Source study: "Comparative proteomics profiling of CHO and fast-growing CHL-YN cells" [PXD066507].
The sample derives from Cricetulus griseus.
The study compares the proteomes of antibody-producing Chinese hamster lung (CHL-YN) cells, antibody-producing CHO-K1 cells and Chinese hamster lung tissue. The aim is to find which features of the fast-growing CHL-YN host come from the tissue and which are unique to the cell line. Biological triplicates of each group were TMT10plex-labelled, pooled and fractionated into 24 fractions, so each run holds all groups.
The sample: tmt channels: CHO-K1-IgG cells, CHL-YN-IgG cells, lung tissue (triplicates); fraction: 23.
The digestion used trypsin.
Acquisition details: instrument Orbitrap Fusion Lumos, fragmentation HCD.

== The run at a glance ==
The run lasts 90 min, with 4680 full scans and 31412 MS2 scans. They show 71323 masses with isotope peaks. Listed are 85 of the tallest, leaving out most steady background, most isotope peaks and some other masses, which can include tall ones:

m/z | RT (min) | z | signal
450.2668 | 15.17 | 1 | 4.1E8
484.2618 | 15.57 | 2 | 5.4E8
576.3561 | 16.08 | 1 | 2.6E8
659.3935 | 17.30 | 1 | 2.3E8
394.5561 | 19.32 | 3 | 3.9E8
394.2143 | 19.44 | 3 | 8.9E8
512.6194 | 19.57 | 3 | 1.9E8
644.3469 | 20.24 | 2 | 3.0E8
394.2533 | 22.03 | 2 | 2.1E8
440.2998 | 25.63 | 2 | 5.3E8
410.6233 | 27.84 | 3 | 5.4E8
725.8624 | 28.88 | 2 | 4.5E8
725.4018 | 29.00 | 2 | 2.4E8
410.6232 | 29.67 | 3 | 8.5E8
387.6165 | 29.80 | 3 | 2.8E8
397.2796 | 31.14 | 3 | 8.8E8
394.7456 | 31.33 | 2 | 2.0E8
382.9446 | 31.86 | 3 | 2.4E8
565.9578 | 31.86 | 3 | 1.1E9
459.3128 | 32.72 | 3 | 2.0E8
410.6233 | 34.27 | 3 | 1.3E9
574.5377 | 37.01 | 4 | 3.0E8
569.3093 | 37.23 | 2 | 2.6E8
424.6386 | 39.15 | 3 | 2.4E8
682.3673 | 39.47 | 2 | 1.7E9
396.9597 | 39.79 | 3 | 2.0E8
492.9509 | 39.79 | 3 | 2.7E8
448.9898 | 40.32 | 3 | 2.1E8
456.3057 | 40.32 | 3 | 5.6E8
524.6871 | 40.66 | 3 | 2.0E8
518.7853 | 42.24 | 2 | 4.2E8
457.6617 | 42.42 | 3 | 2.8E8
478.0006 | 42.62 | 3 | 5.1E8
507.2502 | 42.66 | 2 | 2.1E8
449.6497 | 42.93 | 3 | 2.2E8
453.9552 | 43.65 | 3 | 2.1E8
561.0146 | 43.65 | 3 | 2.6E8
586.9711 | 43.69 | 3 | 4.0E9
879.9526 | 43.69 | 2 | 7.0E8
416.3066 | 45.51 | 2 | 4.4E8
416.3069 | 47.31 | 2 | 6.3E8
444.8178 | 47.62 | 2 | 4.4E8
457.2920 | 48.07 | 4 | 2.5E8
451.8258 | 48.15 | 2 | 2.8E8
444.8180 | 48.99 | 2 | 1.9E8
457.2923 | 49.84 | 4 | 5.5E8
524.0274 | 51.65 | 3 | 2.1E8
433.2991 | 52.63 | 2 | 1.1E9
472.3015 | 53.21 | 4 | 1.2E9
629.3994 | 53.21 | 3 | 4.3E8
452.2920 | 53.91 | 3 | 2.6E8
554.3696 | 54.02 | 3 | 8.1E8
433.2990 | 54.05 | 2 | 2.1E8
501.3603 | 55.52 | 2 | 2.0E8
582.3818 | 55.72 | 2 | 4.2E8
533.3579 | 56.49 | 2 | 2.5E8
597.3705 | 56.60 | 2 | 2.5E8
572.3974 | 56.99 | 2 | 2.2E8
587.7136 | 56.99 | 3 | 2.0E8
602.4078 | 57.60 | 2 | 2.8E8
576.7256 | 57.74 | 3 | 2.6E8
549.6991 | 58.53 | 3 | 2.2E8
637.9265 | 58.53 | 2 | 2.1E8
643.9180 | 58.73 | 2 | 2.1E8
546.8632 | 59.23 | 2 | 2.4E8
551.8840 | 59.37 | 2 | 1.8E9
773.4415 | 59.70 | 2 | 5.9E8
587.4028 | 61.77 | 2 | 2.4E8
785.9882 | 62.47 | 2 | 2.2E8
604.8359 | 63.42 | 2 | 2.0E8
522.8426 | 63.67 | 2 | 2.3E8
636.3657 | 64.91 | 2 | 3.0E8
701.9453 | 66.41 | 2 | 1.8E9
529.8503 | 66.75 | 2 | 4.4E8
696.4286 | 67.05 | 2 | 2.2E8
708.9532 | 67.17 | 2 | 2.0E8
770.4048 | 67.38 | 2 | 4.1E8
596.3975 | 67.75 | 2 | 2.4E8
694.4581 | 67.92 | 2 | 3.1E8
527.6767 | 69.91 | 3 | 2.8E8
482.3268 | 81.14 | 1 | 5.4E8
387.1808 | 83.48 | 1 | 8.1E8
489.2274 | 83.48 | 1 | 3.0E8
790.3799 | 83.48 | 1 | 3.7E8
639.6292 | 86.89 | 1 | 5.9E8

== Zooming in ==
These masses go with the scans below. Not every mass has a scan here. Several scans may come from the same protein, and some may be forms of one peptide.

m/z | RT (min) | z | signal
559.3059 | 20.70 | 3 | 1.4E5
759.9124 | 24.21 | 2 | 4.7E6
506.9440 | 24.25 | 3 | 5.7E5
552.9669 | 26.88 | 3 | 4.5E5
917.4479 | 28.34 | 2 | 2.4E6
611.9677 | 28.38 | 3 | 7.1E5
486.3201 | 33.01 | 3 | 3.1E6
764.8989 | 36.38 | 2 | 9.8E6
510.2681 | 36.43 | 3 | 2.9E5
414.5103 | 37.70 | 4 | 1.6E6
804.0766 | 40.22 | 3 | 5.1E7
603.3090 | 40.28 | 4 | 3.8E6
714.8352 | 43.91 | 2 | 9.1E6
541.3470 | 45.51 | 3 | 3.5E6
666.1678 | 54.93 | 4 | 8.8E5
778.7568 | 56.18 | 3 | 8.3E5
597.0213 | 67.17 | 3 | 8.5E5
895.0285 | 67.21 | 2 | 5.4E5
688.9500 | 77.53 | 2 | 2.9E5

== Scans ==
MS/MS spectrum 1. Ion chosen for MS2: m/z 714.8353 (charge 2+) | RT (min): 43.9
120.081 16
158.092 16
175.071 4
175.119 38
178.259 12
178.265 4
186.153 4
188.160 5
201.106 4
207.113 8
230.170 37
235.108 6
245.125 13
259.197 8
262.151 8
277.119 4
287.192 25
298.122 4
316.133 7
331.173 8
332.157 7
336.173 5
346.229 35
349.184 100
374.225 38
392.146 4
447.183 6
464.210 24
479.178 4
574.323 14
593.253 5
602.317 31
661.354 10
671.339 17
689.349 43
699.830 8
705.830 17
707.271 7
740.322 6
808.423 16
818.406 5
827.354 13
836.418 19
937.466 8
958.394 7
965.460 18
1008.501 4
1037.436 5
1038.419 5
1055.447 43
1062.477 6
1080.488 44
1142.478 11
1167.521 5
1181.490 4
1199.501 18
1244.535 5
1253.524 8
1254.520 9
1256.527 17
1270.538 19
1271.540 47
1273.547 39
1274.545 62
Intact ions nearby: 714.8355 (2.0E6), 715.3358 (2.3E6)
Fragment annotation: 175.119 -> y(1), 262.151 -> y(2), 349.184 -> y(3), 464.210 -> y(4), 593.253 -> y(5), 740.322 -> y(6), 827.354 -> y(7), 958.394 -> y(8), 1055.447 -> y(9), 1142.478 -> y(10), 287.192 -> b(1), 374.225 -> b(2), 602.317 -> b(4), 689.349 -> b(5), 836.418 -> b(6), 965.460 -> b(7), 1080.488 -> b(8), 1167.521 -> b(9), 158.092 -> y(1)-NH3, 245.125 -> y(2)-NH3, 331.173 -> y(3)-H2O, 332.157 -> y(3)-NH3, 447.183 -> y(4)-NH3, 1037.436 -> y(9)-H2O, 1038.419 -> y(9)-NH3, 671.339 -> b(5)-H2O, 818.406 -> b(6)-H2O, 1062.477 -> b(8)-H2O, 259.197 -> a(1), 346.229 -> a(2), 574.323 -> a(4), 661.354 -> a(5), 808.423 -> a(6), 937.466 -> a(7), 705.830 -> prec-H2O++, 175.071 -> internal-SS, 207.113 -> internal-SF-CO, 235.108 -> internal-SF, 277.119 -> internal-FE, 298.122 -> internal-SPM-H2O, 316.133 -> internal-SPM, 392.146 -> internal-FED, 479.178 -> internal-SFED, 707.271 -> internal-PMSFED, 120.081 -> imm F, 230.170 -> intact tag
Candidate peptides:
- (tmt)-GSPMSFEDSSR: 0.99
Protein: Ubiquitin-protein ligase E3C (Ube3c, A0A8C2LZX2)

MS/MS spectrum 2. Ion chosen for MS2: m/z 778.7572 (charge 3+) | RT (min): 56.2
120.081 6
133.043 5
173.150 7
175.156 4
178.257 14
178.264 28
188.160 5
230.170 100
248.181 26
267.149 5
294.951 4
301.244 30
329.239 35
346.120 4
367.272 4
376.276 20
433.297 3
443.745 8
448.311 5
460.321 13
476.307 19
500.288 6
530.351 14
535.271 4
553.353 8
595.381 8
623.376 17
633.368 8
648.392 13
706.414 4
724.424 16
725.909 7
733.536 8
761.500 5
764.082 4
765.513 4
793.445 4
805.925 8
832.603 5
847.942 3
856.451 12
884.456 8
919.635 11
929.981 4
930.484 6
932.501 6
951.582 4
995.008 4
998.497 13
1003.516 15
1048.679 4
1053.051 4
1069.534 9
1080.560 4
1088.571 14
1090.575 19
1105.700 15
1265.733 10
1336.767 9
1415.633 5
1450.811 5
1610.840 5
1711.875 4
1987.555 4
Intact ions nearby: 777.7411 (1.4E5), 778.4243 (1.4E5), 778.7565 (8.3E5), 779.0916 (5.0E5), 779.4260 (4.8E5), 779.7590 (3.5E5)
Fragment annotation: 376.276 -> y(1), 733.536 -> y(2), 367.272 -> y(2)++, 832.603 -> y(3), 919.635 -> y(4), 460.321 -> y(4)++, 1048.679 -> y(5), 1105.700 -> y(6), 553.353 -> y(6)++, 1265.733 -> y(7), 633.368 -> y(7)++, 1336.767 -> y(8), 1450.811 -> y(9), 725.909 -> y(9)++, 1610.840 -> y(10), 805.925 -> y(10)++, 1711.875 -> y(11), 856.451 -> y(11)++, 929.981 -> y(12)++, 1003.516 -> y(13)++, 329.239 -> b(1), 476.307 -> b(2), 623.376 -> b(3), 724.424 -> b(4), 884.456 -> b(5), 998.497 -> b(6), 1069.534 -> b(7), 1415.633 -> b(10), 847.942 -> y(11)-NH3++, 995.008 -> y(13)-NH3++, 706.414 -> b(4)-H2O, 301.244 -> a(1), 448.311 -> a(2), 595.381 -> a(3), 346.120 -> internal-C(cam)NA, 120.081 -> imm F, 133.043 -> imm C(cam), 230.170 -> intact tag, 930.484 -> y(12)++ isotope
Candidate peptides:
- (tmt)-VFFTC(cam)NAC(cam)GESVK(tmt)K(tmt): 0.99
Protein: Cell growth-regulating nucleolar protein (Lyar, G3GWE6)

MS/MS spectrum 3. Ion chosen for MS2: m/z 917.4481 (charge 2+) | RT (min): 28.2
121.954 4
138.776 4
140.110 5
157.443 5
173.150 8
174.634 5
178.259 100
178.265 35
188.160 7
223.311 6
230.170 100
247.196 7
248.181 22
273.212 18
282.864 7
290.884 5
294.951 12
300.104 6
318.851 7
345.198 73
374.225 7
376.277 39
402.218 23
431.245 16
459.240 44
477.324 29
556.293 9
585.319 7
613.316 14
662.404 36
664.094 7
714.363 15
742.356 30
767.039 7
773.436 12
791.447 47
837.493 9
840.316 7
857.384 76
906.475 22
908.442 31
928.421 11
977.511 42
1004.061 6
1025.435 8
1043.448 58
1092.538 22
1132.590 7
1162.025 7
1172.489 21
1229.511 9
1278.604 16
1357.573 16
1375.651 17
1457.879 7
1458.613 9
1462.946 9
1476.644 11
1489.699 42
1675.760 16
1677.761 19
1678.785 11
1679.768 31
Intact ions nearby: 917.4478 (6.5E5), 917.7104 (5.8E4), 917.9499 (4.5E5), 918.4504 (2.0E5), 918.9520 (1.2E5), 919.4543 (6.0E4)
Fragment annotation: 376.277 -> y(1), 477.324 -> y(2), 662.404 -> y(4), 791.447 -> y(5), 906.475 -> y(6), 977.511 -> y(7), 1092.538 -> y(8), 1278.604 -> y(10), 1375.651 -> y(11), 1489.699 -> y(13), 345.198 -> b(1), 402.218 -> b(2), 459.240 -> b(3), 556.293 -> b(4), 613.316 -> b(5), 742.356 -> b(6), 857.384 -> b(7), 928.421 -> b(8), 1043.448 -> b(9), 1172.489 -> b(10), 1229.511 -> b(11), 1357.573 -> b(12), 1458.613 -> b(13), 773.436 -> y(5)-H2O, 1025.435 -> b(9)-H2O, 374.225 -> a(2), 431.245 -> a(3), 585.319 -> a(5), 714.363 -> a(6), 908.442 -> prec-H2O++, 230.170 -> intact tag
Candidate peptides:
- (tmt)-N(deam)GGPGEDADEGQTK(tmt): 0.99
Protein: Cell growth-regulating nucleolar protein (Lyar, G3GWE6)

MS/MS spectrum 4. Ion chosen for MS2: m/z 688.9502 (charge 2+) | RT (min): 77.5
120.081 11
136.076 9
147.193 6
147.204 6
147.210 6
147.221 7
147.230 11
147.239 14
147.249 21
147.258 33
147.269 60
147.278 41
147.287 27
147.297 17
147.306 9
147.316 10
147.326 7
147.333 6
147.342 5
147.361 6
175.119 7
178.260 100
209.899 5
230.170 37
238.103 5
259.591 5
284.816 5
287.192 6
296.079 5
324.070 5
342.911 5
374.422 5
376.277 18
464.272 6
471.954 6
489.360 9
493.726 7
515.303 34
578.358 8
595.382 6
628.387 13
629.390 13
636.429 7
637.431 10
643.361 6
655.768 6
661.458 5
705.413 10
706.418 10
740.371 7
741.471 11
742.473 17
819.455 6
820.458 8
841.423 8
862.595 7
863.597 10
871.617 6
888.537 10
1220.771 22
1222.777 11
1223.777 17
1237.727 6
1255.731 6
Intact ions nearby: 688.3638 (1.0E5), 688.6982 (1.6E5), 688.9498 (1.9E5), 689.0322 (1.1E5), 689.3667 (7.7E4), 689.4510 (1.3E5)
Fragment annotation: 376.277 -> y(1), 489.360 -> y(2), 636.429 -> y(3), 862.595 -> y(5), 287.192 -> b(1), 515.303 -> b(3), 628.387 -> b(4), 741.471 -> b(5), 888.537 -> b(6), 120.081 -> imm F, 230.170 -> intact tag
Candidate peptides:
- (tmt)-GLDLLFLK(tmt): 0.99
Protein: MLV-related proviral Env polyprotein-like (LOC113836328, A0A9J7G795)

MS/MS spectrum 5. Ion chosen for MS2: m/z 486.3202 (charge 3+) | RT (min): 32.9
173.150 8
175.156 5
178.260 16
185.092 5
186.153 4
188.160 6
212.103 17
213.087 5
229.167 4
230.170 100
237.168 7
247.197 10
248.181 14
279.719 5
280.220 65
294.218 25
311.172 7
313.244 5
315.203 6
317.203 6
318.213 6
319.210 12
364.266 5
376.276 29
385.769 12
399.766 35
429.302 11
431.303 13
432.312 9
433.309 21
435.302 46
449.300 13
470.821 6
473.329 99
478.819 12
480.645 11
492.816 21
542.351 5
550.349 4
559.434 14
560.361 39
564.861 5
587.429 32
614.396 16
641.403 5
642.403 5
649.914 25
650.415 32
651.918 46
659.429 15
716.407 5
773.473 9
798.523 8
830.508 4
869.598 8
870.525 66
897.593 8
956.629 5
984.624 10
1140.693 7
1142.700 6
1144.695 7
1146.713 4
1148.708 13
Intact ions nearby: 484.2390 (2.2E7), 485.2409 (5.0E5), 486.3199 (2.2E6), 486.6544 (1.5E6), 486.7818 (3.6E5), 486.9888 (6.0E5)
Fragment annotation: 376.276 -> y(1), 473.329 -> y(2), 237.168 -> y(2)++, 560.361 -> y(3), 659.429 -> y(4), 773.473 -> y(5), 870.525 -> y(6), 587.429 -> b(1), 294.218 -> b(1)++, 798.523 -> b(3), 399.766 -> b(3)++, 897.593 -> b(4), 449.300 -> b(4)++, 984.624 -> b(5), 492.816 -> b(5)++, 542.351 -> y(3)-H2O, 642.403 -> y(4)-NH3, 559.434 -> a(1), 869.598 -> a(4), 956.629 -> a(5), 480.645 -> prec-NH3+++, 185.092 -> internal-SP, 212.103 -> internal-PN, 311.172 -> internal-PNV, 230.170 -> intact tag
Candidate peptides:
- (tmt)-K(tmt)PNVSPK(tmt): 0.99
Protein: Cell growth-regulating nucleolar protein (Lyar, G3GWE6)

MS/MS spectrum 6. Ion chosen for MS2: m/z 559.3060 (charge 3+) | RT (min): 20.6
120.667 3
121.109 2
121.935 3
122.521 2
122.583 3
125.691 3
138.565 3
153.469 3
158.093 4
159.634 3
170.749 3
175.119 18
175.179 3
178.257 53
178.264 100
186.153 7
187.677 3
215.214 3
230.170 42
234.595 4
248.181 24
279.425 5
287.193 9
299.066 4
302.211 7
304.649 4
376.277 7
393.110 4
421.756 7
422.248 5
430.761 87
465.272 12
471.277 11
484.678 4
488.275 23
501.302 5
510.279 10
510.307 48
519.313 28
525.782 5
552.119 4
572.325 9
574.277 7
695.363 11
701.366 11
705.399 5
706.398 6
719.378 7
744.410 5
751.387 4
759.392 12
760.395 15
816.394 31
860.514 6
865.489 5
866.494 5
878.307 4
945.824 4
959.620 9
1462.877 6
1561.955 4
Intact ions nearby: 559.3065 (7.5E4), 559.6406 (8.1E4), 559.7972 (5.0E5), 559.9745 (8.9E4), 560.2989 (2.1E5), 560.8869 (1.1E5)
Fragment annotation: 175.119 -> y(1), 302.211 -> y(3)++, 860.514 -> y(5), 430.761 -> y(5)++, 488.275 -> y(6)++, 695.363 -> y(10)++, 287.193 -> b(1), 471.277 -> b(3), 572.325 -> b(4), 701.366 -> b(5), 816.394 -> b(6), 158.093 -> y(1)-NH3, 421.756 -> y(5)-H2O++, 422.248 -> y(5)-NH3++, 230.170 -> intact tag
Candidate peptides:
- (tmt)-GPSTEN(deam)QEAK(tmt)R: 0.99
Protein: Golgi-specific brefeldin A-resistance guanine nucleotide exchange factor 1 (GBF1, Q9R1D7)

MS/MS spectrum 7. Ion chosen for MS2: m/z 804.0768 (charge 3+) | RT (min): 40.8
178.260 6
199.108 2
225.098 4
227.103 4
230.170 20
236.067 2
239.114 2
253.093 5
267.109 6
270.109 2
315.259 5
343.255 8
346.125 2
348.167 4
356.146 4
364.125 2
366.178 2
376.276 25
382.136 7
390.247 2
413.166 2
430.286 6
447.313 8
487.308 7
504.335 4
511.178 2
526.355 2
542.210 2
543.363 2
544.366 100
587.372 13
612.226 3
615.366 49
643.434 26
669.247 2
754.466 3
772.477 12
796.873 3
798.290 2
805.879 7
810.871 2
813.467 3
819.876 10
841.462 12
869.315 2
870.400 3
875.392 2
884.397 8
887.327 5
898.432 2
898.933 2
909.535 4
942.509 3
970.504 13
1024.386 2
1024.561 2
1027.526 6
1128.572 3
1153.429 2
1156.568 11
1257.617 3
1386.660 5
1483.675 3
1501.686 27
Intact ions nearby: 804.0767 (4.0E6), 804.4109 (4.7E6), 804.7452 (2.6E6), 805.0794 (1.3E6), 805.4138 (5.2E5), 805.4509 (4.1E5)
Fragment annotation: 376.276 -> y(1), 447.313 -> y(2), 544.366 -> y(3), 643.434 -> y(4), 772.477 -> y(5), 909.535 -> y(6), 1024.561 -> y(7), 898.432 -> y(14)++, 343.255 -> b(1), 430.286 -> b(2), 487.308 -> b(3), 615.366 -> b(4), 841.462 -> b(6), 970.504 -> b(7), 1027.526 -> b(8), 1156.568 -> b(9), 1257.617 -> b(10), 1386.660 -> b(11), 1501.686 -> b(12), 819.876 -> b(13)++, 884.397 -> b(14)++, 526.355 -> y(3)-H2O, 754.466 -> y(5)-H2O, 1483.675 -> b(12)-H2O, 810.871 -> b(13)-H2O++, 875.392 -> b(14)-H2O++, 315.259 -> a(1), 587.372 -> a(4), 813.467 -> a(6), 942.509 -> a(7), 1128.572 -> a(9), 199.108 -> internal-PE-CO, 225.098 -> internal-DH-CO, 227.103 -> internal-PE, 239.114 -> internal-HE-CO, 253.093 -> internal-DH, 267.109 -> internal-HE, 346.125 -> internal-TED, 348.167 -> internal-HEV-H2O, 356.146 -> internal-PEE, 364.125 -> internal-EDH-H2O, 366.178 -> internal-HEV, 382.136 -> internal-EDH, 413.166 -> internal-PEEG, 511.178 -> internal-EDHE, 542.210 -> internal-PEEGE, 230.170 -> intact tag, 898.933 -> y(14)++ isotope
Candidate peptides:
- (tmt)-LSGQPEEGETEDHEVPAK(tmt): 0.99
Protein: Cell growth-regulating nucleolar protein (Lyar, G3GWE6)

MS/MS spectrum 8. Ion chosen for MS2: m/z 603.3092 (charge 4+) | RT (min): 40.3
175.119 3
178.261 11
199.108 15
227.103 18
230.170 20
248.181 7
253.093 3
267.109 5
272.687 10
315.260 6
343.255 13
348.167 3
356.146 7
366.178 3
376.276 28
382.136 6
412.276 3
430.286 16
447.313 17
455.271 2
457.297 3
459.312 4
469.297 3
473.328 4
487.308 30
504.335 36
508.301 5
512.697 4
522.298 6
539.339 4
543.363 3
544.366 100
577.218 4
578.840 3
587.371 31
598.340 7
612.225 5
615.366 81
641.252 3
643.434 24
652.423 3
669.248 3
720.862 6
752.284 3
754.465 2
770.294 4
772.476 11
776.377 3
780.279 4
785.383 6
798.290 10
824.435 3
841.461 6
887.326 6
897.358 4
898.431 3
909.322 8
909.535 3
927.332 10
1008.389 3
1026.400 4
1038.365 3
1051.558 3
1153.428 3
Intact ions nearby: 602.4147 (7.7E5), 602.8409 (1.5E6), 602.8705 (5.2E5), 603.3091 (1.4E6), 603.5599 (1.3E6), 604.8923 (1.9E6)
Same neutral mass as scan 7, in a different charge state and at about the same time. The peaks in common include that scan's b(6), y(1), y(2), y(3), y(4), y(5), y(6) and y(14)++.
Fragment annotation: 376.276 -> y(1), 447.313 -> y(2), 544.366 -> y(3), 272.687 -> y(3)++, 643.434 -> y(4), 772.476 -> y(5), 909.535 -> y(6), 455.271 -> y(6)++, 720.862 -> y(11)++, 785.383 -> y(12)++, 898.431 -> y(14)++, 343.255 -> b(1), 430.286 -> b(2), 487.308 -> b(3), 615.366 -> b(4), 841.461 -> b(6), 754.465 -> y(5)-H2O, 776.377 -> y(12)-H2O++, 412.276 -> b(2)-H2O, 469.297 -> b(3)-H2O, 598.340 -> b(4)-NH3, 824.435 -> b(6)-NH3, 315.260 -> a(1), 459.312 -> a(3), 587.371 -> a(4), 199.108 -> internal-PE-CO, 227.103 -> internal-PE, 253.093 -> internal-DH, 267.109 -> internal-HE, 348.167 -> internal-HEV-H2O, 356.146 -> internal-PEE, 366.178 -> internal-HEV, 382.136 -> internal-EDH, 230.170 -> intact tag
Candidate peptides:
- (tmt)-LSGQPEEGETEDHEVPAK(tmt): 0.99
Protein: Cell growth-regulating nucleolar protein (Lyar, G3GWE6)

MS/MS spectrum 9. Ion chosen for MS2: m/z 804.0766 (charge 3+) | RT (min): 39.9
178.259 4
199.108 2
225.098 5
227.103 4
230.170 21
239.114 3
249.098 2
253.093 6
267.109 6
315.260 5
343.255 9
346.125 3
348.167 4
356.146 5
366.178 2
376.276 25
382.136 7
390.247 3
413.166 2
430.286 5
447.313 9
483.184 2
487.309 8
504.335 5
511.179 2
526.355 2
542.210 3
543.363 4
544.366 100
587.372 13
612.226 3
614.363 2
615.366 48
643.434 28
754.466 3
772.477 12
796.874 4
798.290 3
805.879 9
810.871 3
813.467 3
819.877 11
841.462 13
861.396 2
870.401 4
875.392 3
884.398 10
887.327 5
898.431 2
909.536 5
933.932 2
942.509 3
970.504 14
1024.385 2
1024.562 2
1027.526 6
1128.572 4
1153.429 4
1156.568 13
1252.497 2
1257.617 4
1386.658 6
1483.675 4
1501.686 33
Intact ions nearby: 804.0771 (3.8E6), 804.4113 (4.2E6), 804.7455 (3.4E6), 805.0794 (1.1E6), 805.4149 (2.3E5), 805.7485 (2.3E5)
The same neutral mass as scan 8, at another charge and at about the same time. The peaks in common include that scan's b(6), y(1), y(2), y(3), y(4), y(5), y(6) and y(14)++.
Fragment annotation: 376.276 -> y(1), 447.313 -> y(2), 544.366 -> y(3), 643.434 -> y(4), 772.477 -> y(5), 909.536 -> y(6), 1024.562 -> y(7), 898.431 -> y(14)++, 343.255 -> b(1), 430.286 -> b(2), 487.309 -> b(3), 615.366 -> b(4), 841.462 -> b(6), 970.504 -> b(7), 1027.526 -> b(8), 1156.568 -> b(9), 1257.617 -> b(10), 1386.658 -> b(11), 1501.686 -> b(12), 819.877 -> b(13)++, 884.398 -> b(14)++, 933.932 -> b(15)++, 526.355 -> y(3)-H2O, 754.466 -> y(5)-H2O, 1483.675 -> b(12)-H2O, 810.871 -> b(13)-H2O++, 875.392 -> b(14)-H2O++, 315.260 -> a(1), 587.372 -> a(4), 813.467 -> a(6), 942.509 -> a(7), 1128.572 -> a(9), 199.108 -> internal-PE-CO, 225.098 -> internal-DH-CO, 227.103 -> internal-PE, 239.114 -> internal-HE-CO, 249.098 -> internal-HE-H2O, 253.093 -> internal-DH, 267.109 -> internal-HE, 346.125 -> internal-TED, 348.167 -> internal-HEV-H2O, 356.146 -> internal-PEE, 366.178 -> internal-HEV, 382.136 -> internal-EDH, 413.166 -> internal-PEEG, 483.184 -> internal-TEDH, 511.179 -> internal-EDHE, 542.210 -> internal-PEEGE, 230.170 -> intact tag
Candidate peptides:
- (tmt)-LSGQPEEGETEDHEVPAK(tmt): 0.99
Protein: Cell growth-regulating nucleolar protein (Lyar, G3GWE6)

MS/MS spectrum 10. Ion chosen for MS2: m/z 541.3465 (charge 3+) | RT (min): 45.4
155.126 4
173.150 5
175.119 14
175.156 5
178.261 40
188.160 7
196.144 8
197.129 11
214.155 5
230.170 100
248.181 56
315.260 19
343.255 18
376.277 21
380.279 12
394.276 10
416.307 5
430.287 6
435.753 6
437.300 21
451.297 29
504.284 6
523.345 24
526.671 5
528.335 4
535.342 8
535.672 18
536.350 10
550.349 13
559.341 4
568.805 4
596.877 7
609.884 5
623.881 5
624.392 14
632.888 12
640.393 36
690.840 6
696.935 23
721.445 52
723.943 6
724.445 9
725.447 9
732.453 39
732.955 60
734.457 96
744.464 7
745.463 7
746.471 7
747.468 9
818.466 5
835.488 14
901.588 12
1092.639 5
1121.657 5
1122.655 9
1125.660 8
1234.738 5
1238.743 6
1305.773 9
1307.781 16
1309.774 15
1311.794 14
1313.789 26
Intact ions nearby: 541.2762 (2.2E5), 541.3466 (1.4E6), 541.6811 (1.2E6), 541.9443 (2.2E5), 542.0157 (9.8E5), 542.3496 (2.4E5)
Fragment annotation: 376.277 -> y(1), 523.345 -> y(2), 624.392 -> y(3), 721.445 -> y(4), 835.488 -> y(5), 596.877 -> y(6)++, 640.393 -> y(7)++, 343.255 -> b(1), 430.287 -> b(2), 394.276 -> b(3)++, 901.588 -> b(4), 451.297 -> b(4)++, 550.349 -> b(6)++, 623.881 -> b(7)++, 818.466 -> y(5)-NH3, 315.260 -> a(1), 535.342 -> prec-H2O+++, 535.672 -> prec-NH3+++, 559.341 -> internal-SK(tmt)N, 230.170 -> intact tag
Candidate peptides:
- (tmt)-ISK(tmt)NPTFK(tmt): 0.99
Protein: Cell growth-regulating nucleolar protein (Lyar, G3GWE6)

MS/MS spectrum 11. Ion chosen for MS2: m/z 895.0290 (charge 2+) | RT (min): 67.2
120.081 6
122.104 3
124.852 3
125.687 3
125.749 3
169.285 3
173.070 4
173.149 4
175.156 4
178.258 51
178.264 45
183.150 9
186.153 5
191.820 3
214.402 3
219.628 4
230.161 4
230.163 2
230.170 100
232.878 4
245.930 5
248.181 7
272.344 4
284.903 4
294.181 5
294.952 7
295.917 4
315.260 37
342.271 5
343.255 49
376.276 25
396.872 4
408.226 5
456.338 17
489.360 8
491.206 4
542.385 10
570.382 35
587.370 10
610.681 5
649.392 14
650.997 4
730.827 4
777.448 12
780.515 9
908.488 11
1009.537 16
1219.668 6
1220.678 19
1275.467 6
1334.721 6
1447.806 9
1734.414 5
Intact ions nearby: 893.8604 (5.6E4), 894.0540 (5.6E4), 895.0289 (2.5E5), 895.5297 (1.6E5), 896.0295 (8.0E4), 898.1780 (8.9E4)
Fragment annotation: 376.276 -> y(1), 489.360 -> y(2), 649.392 -> y(3), 777.448 -> y(4), 908.488 -> y(5), 1009.537 -> y(6), 1219.668 -> y(8), 343.255 -> b(1), 456.338 -> b(2), 570.382 -> b(3), 780.515 -> b(5), 315.260 -> a(1), 542.385 -> a(3), 230.170 -> intact tag
Candidate peptides:
- (tmt)-IINPITMQC(cam)IK(tmt): 0.99
Protein: Polycomb protein EED (Eed, A0A8C2LI29)

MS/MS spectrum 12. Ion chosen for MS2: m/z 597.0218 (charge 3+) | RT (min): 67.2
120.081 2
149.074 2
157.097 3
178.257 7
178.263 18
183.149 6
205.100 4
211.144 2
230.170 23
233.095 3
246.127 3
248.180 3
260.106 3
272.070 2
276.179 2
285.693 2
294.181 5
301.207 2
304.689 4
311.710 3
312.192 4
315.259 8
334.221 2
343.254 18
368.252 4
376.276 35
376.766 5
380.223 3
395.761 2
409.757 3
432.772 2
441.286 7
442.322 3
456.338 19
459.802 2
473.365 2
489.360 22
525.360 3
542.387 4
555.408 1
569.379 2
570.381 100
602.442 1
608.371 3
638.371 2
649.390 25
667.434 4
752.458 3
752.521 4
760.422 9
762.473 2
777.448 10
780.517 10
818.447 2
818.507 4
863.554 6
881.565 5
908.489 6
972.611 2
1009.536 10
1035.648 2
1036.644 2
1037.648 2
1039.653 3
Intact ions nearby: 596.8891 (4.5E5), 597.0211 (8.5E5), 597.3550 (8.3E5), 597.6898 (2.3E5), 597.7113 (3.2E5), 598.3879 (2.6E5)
Same neutral mass as scan 11, in a different charge state and at about the same time. Recurring here: that scan's b(3), b(5), y(1), y(2), y(3), y(4), y(5) and y(6).
Fragment annotation: 376.276 -> y(1), 489.360 -> y(2), 649.390 -> y(3), 777.448 -> y(4), 908.489 -> y(5), 1009.536 -> y(6), 343.254 -> b(1), 456.338 -> b(2), 570.381 -> b(3), 667.434 -> b(4), 780.517 -> b(5), 881.565 -> b(6), 760.422 -> y(4)-NH3, 863.554 -> b(6)-H2O, 315.259 -> a(1), 542.387 -> a(3), 752.521 -> a(5), 183.149 -> internal-PI-CO, 205.100 -> internal-TM-CO, 211.144 -> internal-PI, 233.095 -> internal-TM, 260.106 -> internal-MQ, 294.181 -> internal-PIT-H2O, 312.192 -> internal-PIT, 230.170 -> intact tag
Candidate peptides:
- (tmt)-IINPITMQC(cam)IK(tmt): 0.99
Protein: Polycomb protein EED (Eed, A0A8C2LI29)

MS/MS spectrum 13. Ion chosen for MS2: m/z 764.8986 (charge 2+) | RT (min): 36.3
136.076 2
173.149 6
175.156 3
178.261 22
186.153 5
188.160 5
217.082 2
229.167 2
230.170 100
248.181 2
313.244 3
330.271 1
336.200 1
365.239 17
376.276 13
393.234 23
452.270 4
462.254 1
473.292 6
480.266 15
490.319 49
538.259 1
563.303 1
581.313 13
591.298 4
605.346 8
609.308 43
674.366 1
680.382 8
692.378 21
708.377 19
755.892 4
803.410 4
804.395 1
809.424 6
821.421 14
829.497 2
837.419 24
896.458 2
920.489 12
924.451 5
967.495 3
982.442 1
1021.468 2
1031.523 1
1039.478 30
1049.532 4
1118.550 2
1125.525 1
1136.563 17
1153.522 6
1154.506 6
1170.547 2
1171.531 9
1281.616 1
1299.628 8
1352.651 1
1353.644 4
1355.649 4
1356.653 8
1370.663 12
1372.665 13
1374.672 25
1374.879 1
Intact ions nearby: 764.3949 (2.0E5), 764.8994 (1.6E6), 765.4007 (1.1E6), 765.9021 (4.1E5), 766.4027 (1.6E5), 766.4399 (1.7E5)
Fragment annotation: 376.276 -> y(1), 490.319 -> y(2), 605.346 -> y(3), 692.378 -> y(4), 821.421 -> y(5), 920.489 -> y(6), 1049.532 -> y(7), 1136.563 -> y(8), 393.234 -> b(1), 480.266 -> b(2), 609.308 -> b(3), 708.377 -> b(4), 837.419 -> b(5), 924.451 -> b(6), 1039.478 -> b(7), 1153.522 -> b(8), 473.292 -> y(2)-NH3, 674.366 -> y(4)-H2O, 803.410 -> y(5)-H2O, 804.395 -> y(5)-NH3, 1031.523 -> y(7)-H2O, 1118.550 -> y(8)-H2O, 462.254 -> b(2)-H2O, 591.298 -> b(3)-H2O, 1021.468 -> b(7)-H2O, 365.239 -> a(1), 452.270 -> a(2), 581.313 -> a(3), 680.382 -> a(4), 809.424 -> a(5), 896.458 -> a(6), 1125.525 -> a(8), 755.892 -> prec-H2O++, 217.082 -> internal-SE, 136.076 -> imm Y, 230.170 -> intact tag
Candidate peptides:
- (tmt)-YSEVESDNK(tmt): 0.99
Protein: Cell growth-regulating nucleolar protein (Lyar, G3GWE6)

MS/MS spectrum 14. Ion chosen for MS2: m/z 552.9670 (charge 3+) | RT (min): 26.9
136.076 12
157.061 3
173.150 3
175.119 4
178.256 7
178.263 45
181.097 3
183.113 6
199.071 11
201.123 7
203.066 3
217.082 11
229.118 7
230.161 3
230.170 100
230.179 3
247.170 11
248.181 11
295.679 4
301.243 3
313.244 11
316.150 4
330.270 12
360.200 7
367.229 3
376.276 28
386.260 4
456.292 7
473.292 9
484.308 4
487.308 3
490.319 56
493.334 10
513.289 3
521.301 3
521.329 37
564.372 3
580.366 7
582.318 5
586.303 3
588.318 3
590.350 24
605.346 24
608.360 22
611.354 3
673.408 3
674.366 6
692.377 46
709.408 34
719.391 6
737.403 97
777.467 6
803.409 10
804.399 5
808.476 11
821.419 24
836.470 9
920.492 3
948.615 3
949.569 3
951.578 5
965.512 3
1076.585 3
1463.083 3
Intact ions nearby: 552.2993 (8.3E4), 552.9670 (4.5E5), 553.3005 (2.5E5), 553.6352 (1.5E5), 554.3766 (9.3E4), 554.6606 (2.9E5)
Against scan 13, this peptide measures about 128.10 Da heavier. The peaks in common include that scan's y(1), y(2), y(3), y(4), y(5) and y(6). Shifted by that mass: scan 13's b(1) to 521.329 (b(2) here), b(2) to 608.360 (b(3) here), b(3) to 737.403 (b(4) here), b(4) to 836.470 (b(5) here), b(5) to 965.512 (b(6) here).
Fragment annotation: 376.276 -> y(1), 490.319 -> y(2), 605.346 -> y(3), 692.377 -> y(4), 821.419 -> y(5), 920.492 -> y(6), 521.329 -> b(2), 608.360 -> b(3), 737.403 -> b(4), 836.470 -> b(5), 965.512 -> b(6), 473.292 -> y(2)-NH3, 588.318 -> y(3)-NH3, 674.366 -> y(4)-H2O, 803.409 -> y(5)-H2O, 804.399 -> y(5)-NH3, 590.350 -> b(3)-H2O, 295.679 -> b(3)-H2O++, 719.391 -> b(4)-H2O, 360.200 -> b(4)-H2O++, 330.270 -> a(1), 493.334 -> a(2), 580.366 -> a(3), 709.408 -> a(4), 808.476 -> a(5), 199.071 -> internal-SE-H2O, 201.123 -> internal-EV-CO, 203.066 -> internal-SD, 217.082 -> internal-SE, 229.118 -> internal-EV, 316.150 -> internal-SEV, 136.076 -> imm Y, 230.170 -> intact tag
Candidate peptides:
- K(tmt)YSEVESDNK(tmt): 0.95
Protein: Cell growth-regulating nucleolar protein (Lyar, G3GWE6)

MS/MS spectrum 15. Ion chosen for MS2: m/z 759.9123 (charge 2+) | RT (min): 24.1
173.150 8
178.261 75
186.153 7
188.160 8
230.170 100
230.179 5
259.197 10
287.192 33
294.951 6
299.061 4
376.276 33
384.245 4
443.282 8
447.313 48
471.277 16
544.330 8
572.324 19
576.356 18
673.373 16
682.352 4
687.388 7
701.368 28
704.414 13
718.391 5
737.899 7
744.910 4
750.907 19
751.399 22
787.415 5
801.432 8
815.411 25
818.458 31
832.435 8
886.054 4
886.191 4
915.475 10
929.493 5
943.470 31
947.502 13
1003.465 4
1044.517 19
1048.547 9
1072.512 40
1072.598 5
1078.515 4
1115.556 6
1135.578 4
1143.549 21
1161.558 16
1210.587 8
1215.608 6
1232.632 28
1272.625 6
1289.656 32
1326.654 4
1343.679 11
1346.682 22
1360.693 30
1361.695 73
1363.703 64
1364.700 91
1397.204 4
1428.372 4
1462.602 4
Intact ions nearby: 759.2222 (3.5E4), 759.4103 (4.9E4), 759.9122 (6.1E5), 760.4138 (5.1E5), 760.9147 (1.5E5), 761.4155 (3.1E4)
Against scan 6, the neutral mass is about 157.09 Da lighter. Recurring here: scan 6's b(1), b(3), b(4) and b(5).
Fragment annotation: 376.276 -> y(1), 447.313 -> y(2), 576.356 -> y(3), 704.414 -> y(4), 818.458 -> y(5), 947.502 -> y(6), 1048.547 -> y(7), 1135.578 -> y(8), 1232.632 -> y(9), 287.192 -> b(1), 384.245 -> b(2), 471.277 -> b(3), 572.324 -> b(4), 701.368 -> b(5), 815.411 -> b(6), 943.470 -> b(7), 1072.512 -> b(8), 1143.549 -> b(9), 687.388 -> y(4)-NH3, 801.432 -> y(5)-NH3, 929.493 -> y(6)-H2O, 1215.608 -> y(9)-NH3, 259.197 -> a(1), 443.282 -> a(3), 544.330 -> a(4), 673.373 -> a(5), 787.415 -> a(6), 915.475 -> a(7), 1044.517 -> a(8), 1115.556 -> a(9), 750.907 -> prec-H2O++, 751.399 -> prec-NH3++, 230.170 -> intact tag
Candidate peptides:
- (tmt)-GPSTENQEAK(tmt): 0.99
Protein: Golgi-specific brefeldin A-resistance guanine nucleotide exchange factor 1 (GBF1, Q9R1D7)

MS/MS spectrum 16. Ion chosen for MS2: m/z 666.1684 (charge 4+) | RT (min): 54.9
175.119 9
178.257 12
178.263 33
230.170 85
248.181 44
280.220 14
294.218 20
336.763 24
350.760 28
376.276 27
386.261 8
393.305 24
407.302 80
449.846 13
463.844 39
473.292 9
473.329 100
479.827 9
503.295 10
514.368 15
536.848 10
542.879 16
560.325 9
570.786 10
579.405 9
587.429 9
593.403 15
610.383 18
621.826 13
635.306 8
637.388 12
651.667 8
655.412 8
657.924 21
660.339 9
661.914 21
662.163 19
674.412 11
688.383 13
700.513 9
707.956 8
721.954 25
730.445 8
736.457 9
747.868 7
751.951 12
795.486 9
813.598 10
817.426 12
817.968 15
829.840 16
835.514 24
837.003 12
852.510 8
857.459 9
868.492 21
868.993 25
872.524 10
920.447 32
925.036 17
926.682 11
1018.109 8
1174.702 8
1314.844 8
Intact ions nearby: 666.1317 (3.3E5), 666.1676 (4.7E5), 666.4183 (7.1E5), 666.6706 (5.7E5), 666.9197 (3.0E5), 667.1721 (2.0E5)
Fragment annotation: 376.276 -> y(1), 473.329 -> y(2), 479.827 -> y(4)++, 536.848 -> y(5)++, 610.383 -> y(6)++, 674.412 -> y(7)++, 817.968 -> y(10)++, 868.492 -> y(11)++, 925.036 -> y(12)++, 587.429 -> b(1), 294.218 -> b(1)++, 700.513 -> b(2), 350.760 -> b(2)++, 813.598 -> b(3), 407.302 -> b(3)++, 926.682 -> b(4), 463.844 -> b(4)++, 514.368 -> b(5)++, 542.879 -> b(6)++, 593.403 -> b(7)++, 1314.844 -> b(8), 657.924 -> b(8)++, 721.954 -> b(9)++, 795.486 -> b(10)++, 852.510 -> b(11)++, 730.445 -> b(13)+++, 661.914 -> prec-NH3++++, 230.170 -> intact tag, 662.163 -> prec-NH3++++ isotope, 868.993 -> y(11)++ isotope
Candidate peptides:
- (tmt)-K(tmt)LLITGTEQFNQK(tmt)PK(tmt): 0.99
Protein: Golgi-specific brefeldin A-resistance guanine nucleotide exchange factor 1 (GBF1, Q9R1D7)

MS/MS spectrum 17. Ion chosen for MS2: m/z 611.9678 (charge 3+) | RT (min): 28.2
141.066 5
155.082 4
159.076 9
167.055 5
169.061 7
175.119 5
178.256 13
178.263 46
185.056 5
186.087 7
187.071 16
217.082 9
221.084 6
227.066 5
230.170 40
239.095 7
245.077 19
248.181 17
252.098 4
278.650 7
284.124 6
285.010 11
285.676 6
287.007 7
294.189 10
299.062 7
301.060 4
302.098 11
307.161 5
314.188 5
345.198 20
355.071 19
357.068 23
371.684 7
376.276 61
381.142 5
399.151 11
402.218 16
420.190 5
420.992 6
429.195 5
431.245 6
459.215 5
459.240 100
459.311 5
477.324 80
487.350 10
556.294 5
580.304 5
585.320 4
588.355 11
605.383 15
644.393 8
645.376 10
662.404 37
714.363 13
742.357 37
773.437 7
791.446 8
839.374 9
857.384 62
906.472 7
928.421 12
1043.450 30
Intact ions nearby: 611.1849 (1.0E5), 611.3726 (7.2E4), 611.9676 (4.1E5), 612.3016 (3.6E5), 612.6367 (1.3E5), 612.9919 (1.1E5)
The same neutral mass as scan 3, in a different charge state and at about the same time. The peaks in common include that scan's b(7), b(8), b(9), y(1), y(2), y(4), y(5) and y(6).
Fragment annotation: 376.276 -> y(1), 477.324 -> y(2), 605.383 -> y(3), 662.404 -> y(4), 791.446 -> y(5), 906.472 -> y(6), 345.198 -> b(1), 402.218 -> b(2), 459.240 -> b(3), 556.294 -> b(4), 742.357 -> b(6), 857.384 -> b(7), 928.421 -> b(8), 1043.450 -> b(9), 459.311 -> y(2)-H2O, 588.355 -> y(3)-NH3, 294.189 -> y(3)-H2O++, 644.393 -> y(4)-H2O, 645.376 -> y(4)-NH3, 773.437 -> y(5)-H2O, 839.374 -> b(7)-H2O, 431.245 -> a(3), 714.363 -> a(6), 155.082 -> internal-GP, 159.076 -> internal-GE-CO, 169.061 -> internal-GE-H2O, 186.087 -> internal-GQ, 187.071 -> internal-GE, 217.082 -> internal-ED-CO, 227.066 -> internal-ED-H2O, 245.077 -> internal-ED, 284.124 -> internal-PGE, 302.098 -> internal-GED, 399.151 -> internal-PGED, 230.170 -> intact tag
Candidate peptides:
- (tmt)-N(deam)GGPGEDADEGQTK(tmt): 0.99
Protein: Cell growth-regulating nucleolar protein (Lyar, G3GWE6)

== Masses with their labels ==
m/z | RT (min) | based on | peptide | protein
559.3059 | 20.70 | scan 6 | (tmt)-GPSTEN(deam)QEAK(tmt)R | GBF1
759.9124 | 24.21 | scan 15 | (tmt)-GPSTENQEAK(tmt) | GBF1
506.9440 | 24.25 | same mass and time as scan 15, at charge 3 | (tmt)-GPSTENQEAK(tmt) | GBF1
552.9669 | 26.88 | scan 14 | K(tmt)YSEVESDNK(tmt) | Lyar
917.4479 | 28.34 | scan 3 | (tmt)-N(deam)GGPGEDADEGQTK(tmt) | Lyar
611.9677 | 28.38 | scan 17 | (tmt)-N(deam)GGPGEDADEGQTK(tmt) | Lyar
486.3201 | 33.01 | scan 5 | (tmt)-K(tmt)PNVSPK(tmt) | Lyar
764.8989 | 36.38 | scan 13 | (tmt)-YSEVESDNK(tmt) | Lyar
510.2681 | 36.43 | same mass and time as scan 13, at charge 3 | (tmt)-YSEVESDNK(tmt) | Lyar
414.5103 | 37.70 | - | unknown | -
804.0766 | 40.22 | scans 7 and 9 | (tmt)-LSGQPEEGETEDHEVPAK(tmt) | Lyar
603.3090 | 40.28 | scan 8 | (tmt)-LSGQPEEGETEDHEVPAK(tmt) | Lyar
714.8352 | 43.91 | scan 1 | (tmt)-GSPMSFEDSSR | Ube3c
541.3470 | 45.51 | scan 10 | (tmt)-ISK(tmt)NPTFK(tmt) | Lyar
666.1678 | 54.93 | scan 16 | (tmt)-K(tmt)LLITGTEQFNQK(tmt)PK(tmt) | GBF1
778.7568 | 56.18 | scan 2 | (tmt)-VFFTC(cam)NAC(cam)GESVK(tmt)K(tmt) | Lyar
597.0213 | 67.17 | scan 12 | (tmt)-IINPITMQC(cam)IK(tmt) | Eed
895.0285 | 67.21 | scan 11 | (tmt)-IINPITMQC(cam)IK(tmt) | Eed
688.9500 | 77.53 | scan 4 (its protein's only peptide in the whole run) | (tmt)-GLDLLFLK(tmt) | MLV-related proviral Env polyprotein-like (A0A9J7G795) (rests on one peptide)

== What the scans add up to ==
- Scans 2, 3, 5, 7, 8, 9, 10, 13, 14 and 17: 7 peptides of Cell growth-regulating nucleolar protein (Lyar, G3GWE6). These scans cover residues 2-15, 87-93, 254-267, 277-286, 292-309 and 365-372 of its 382 residues.
- Scans 6, 15 and 16: 3 peptides of Golgi-specific brefeldin A-resistance guanine nucleotide exchange factor 1 (GBF1, Q9R1D7). These scans cover residues 699-713 and 1093-1103 of its 1856 residues.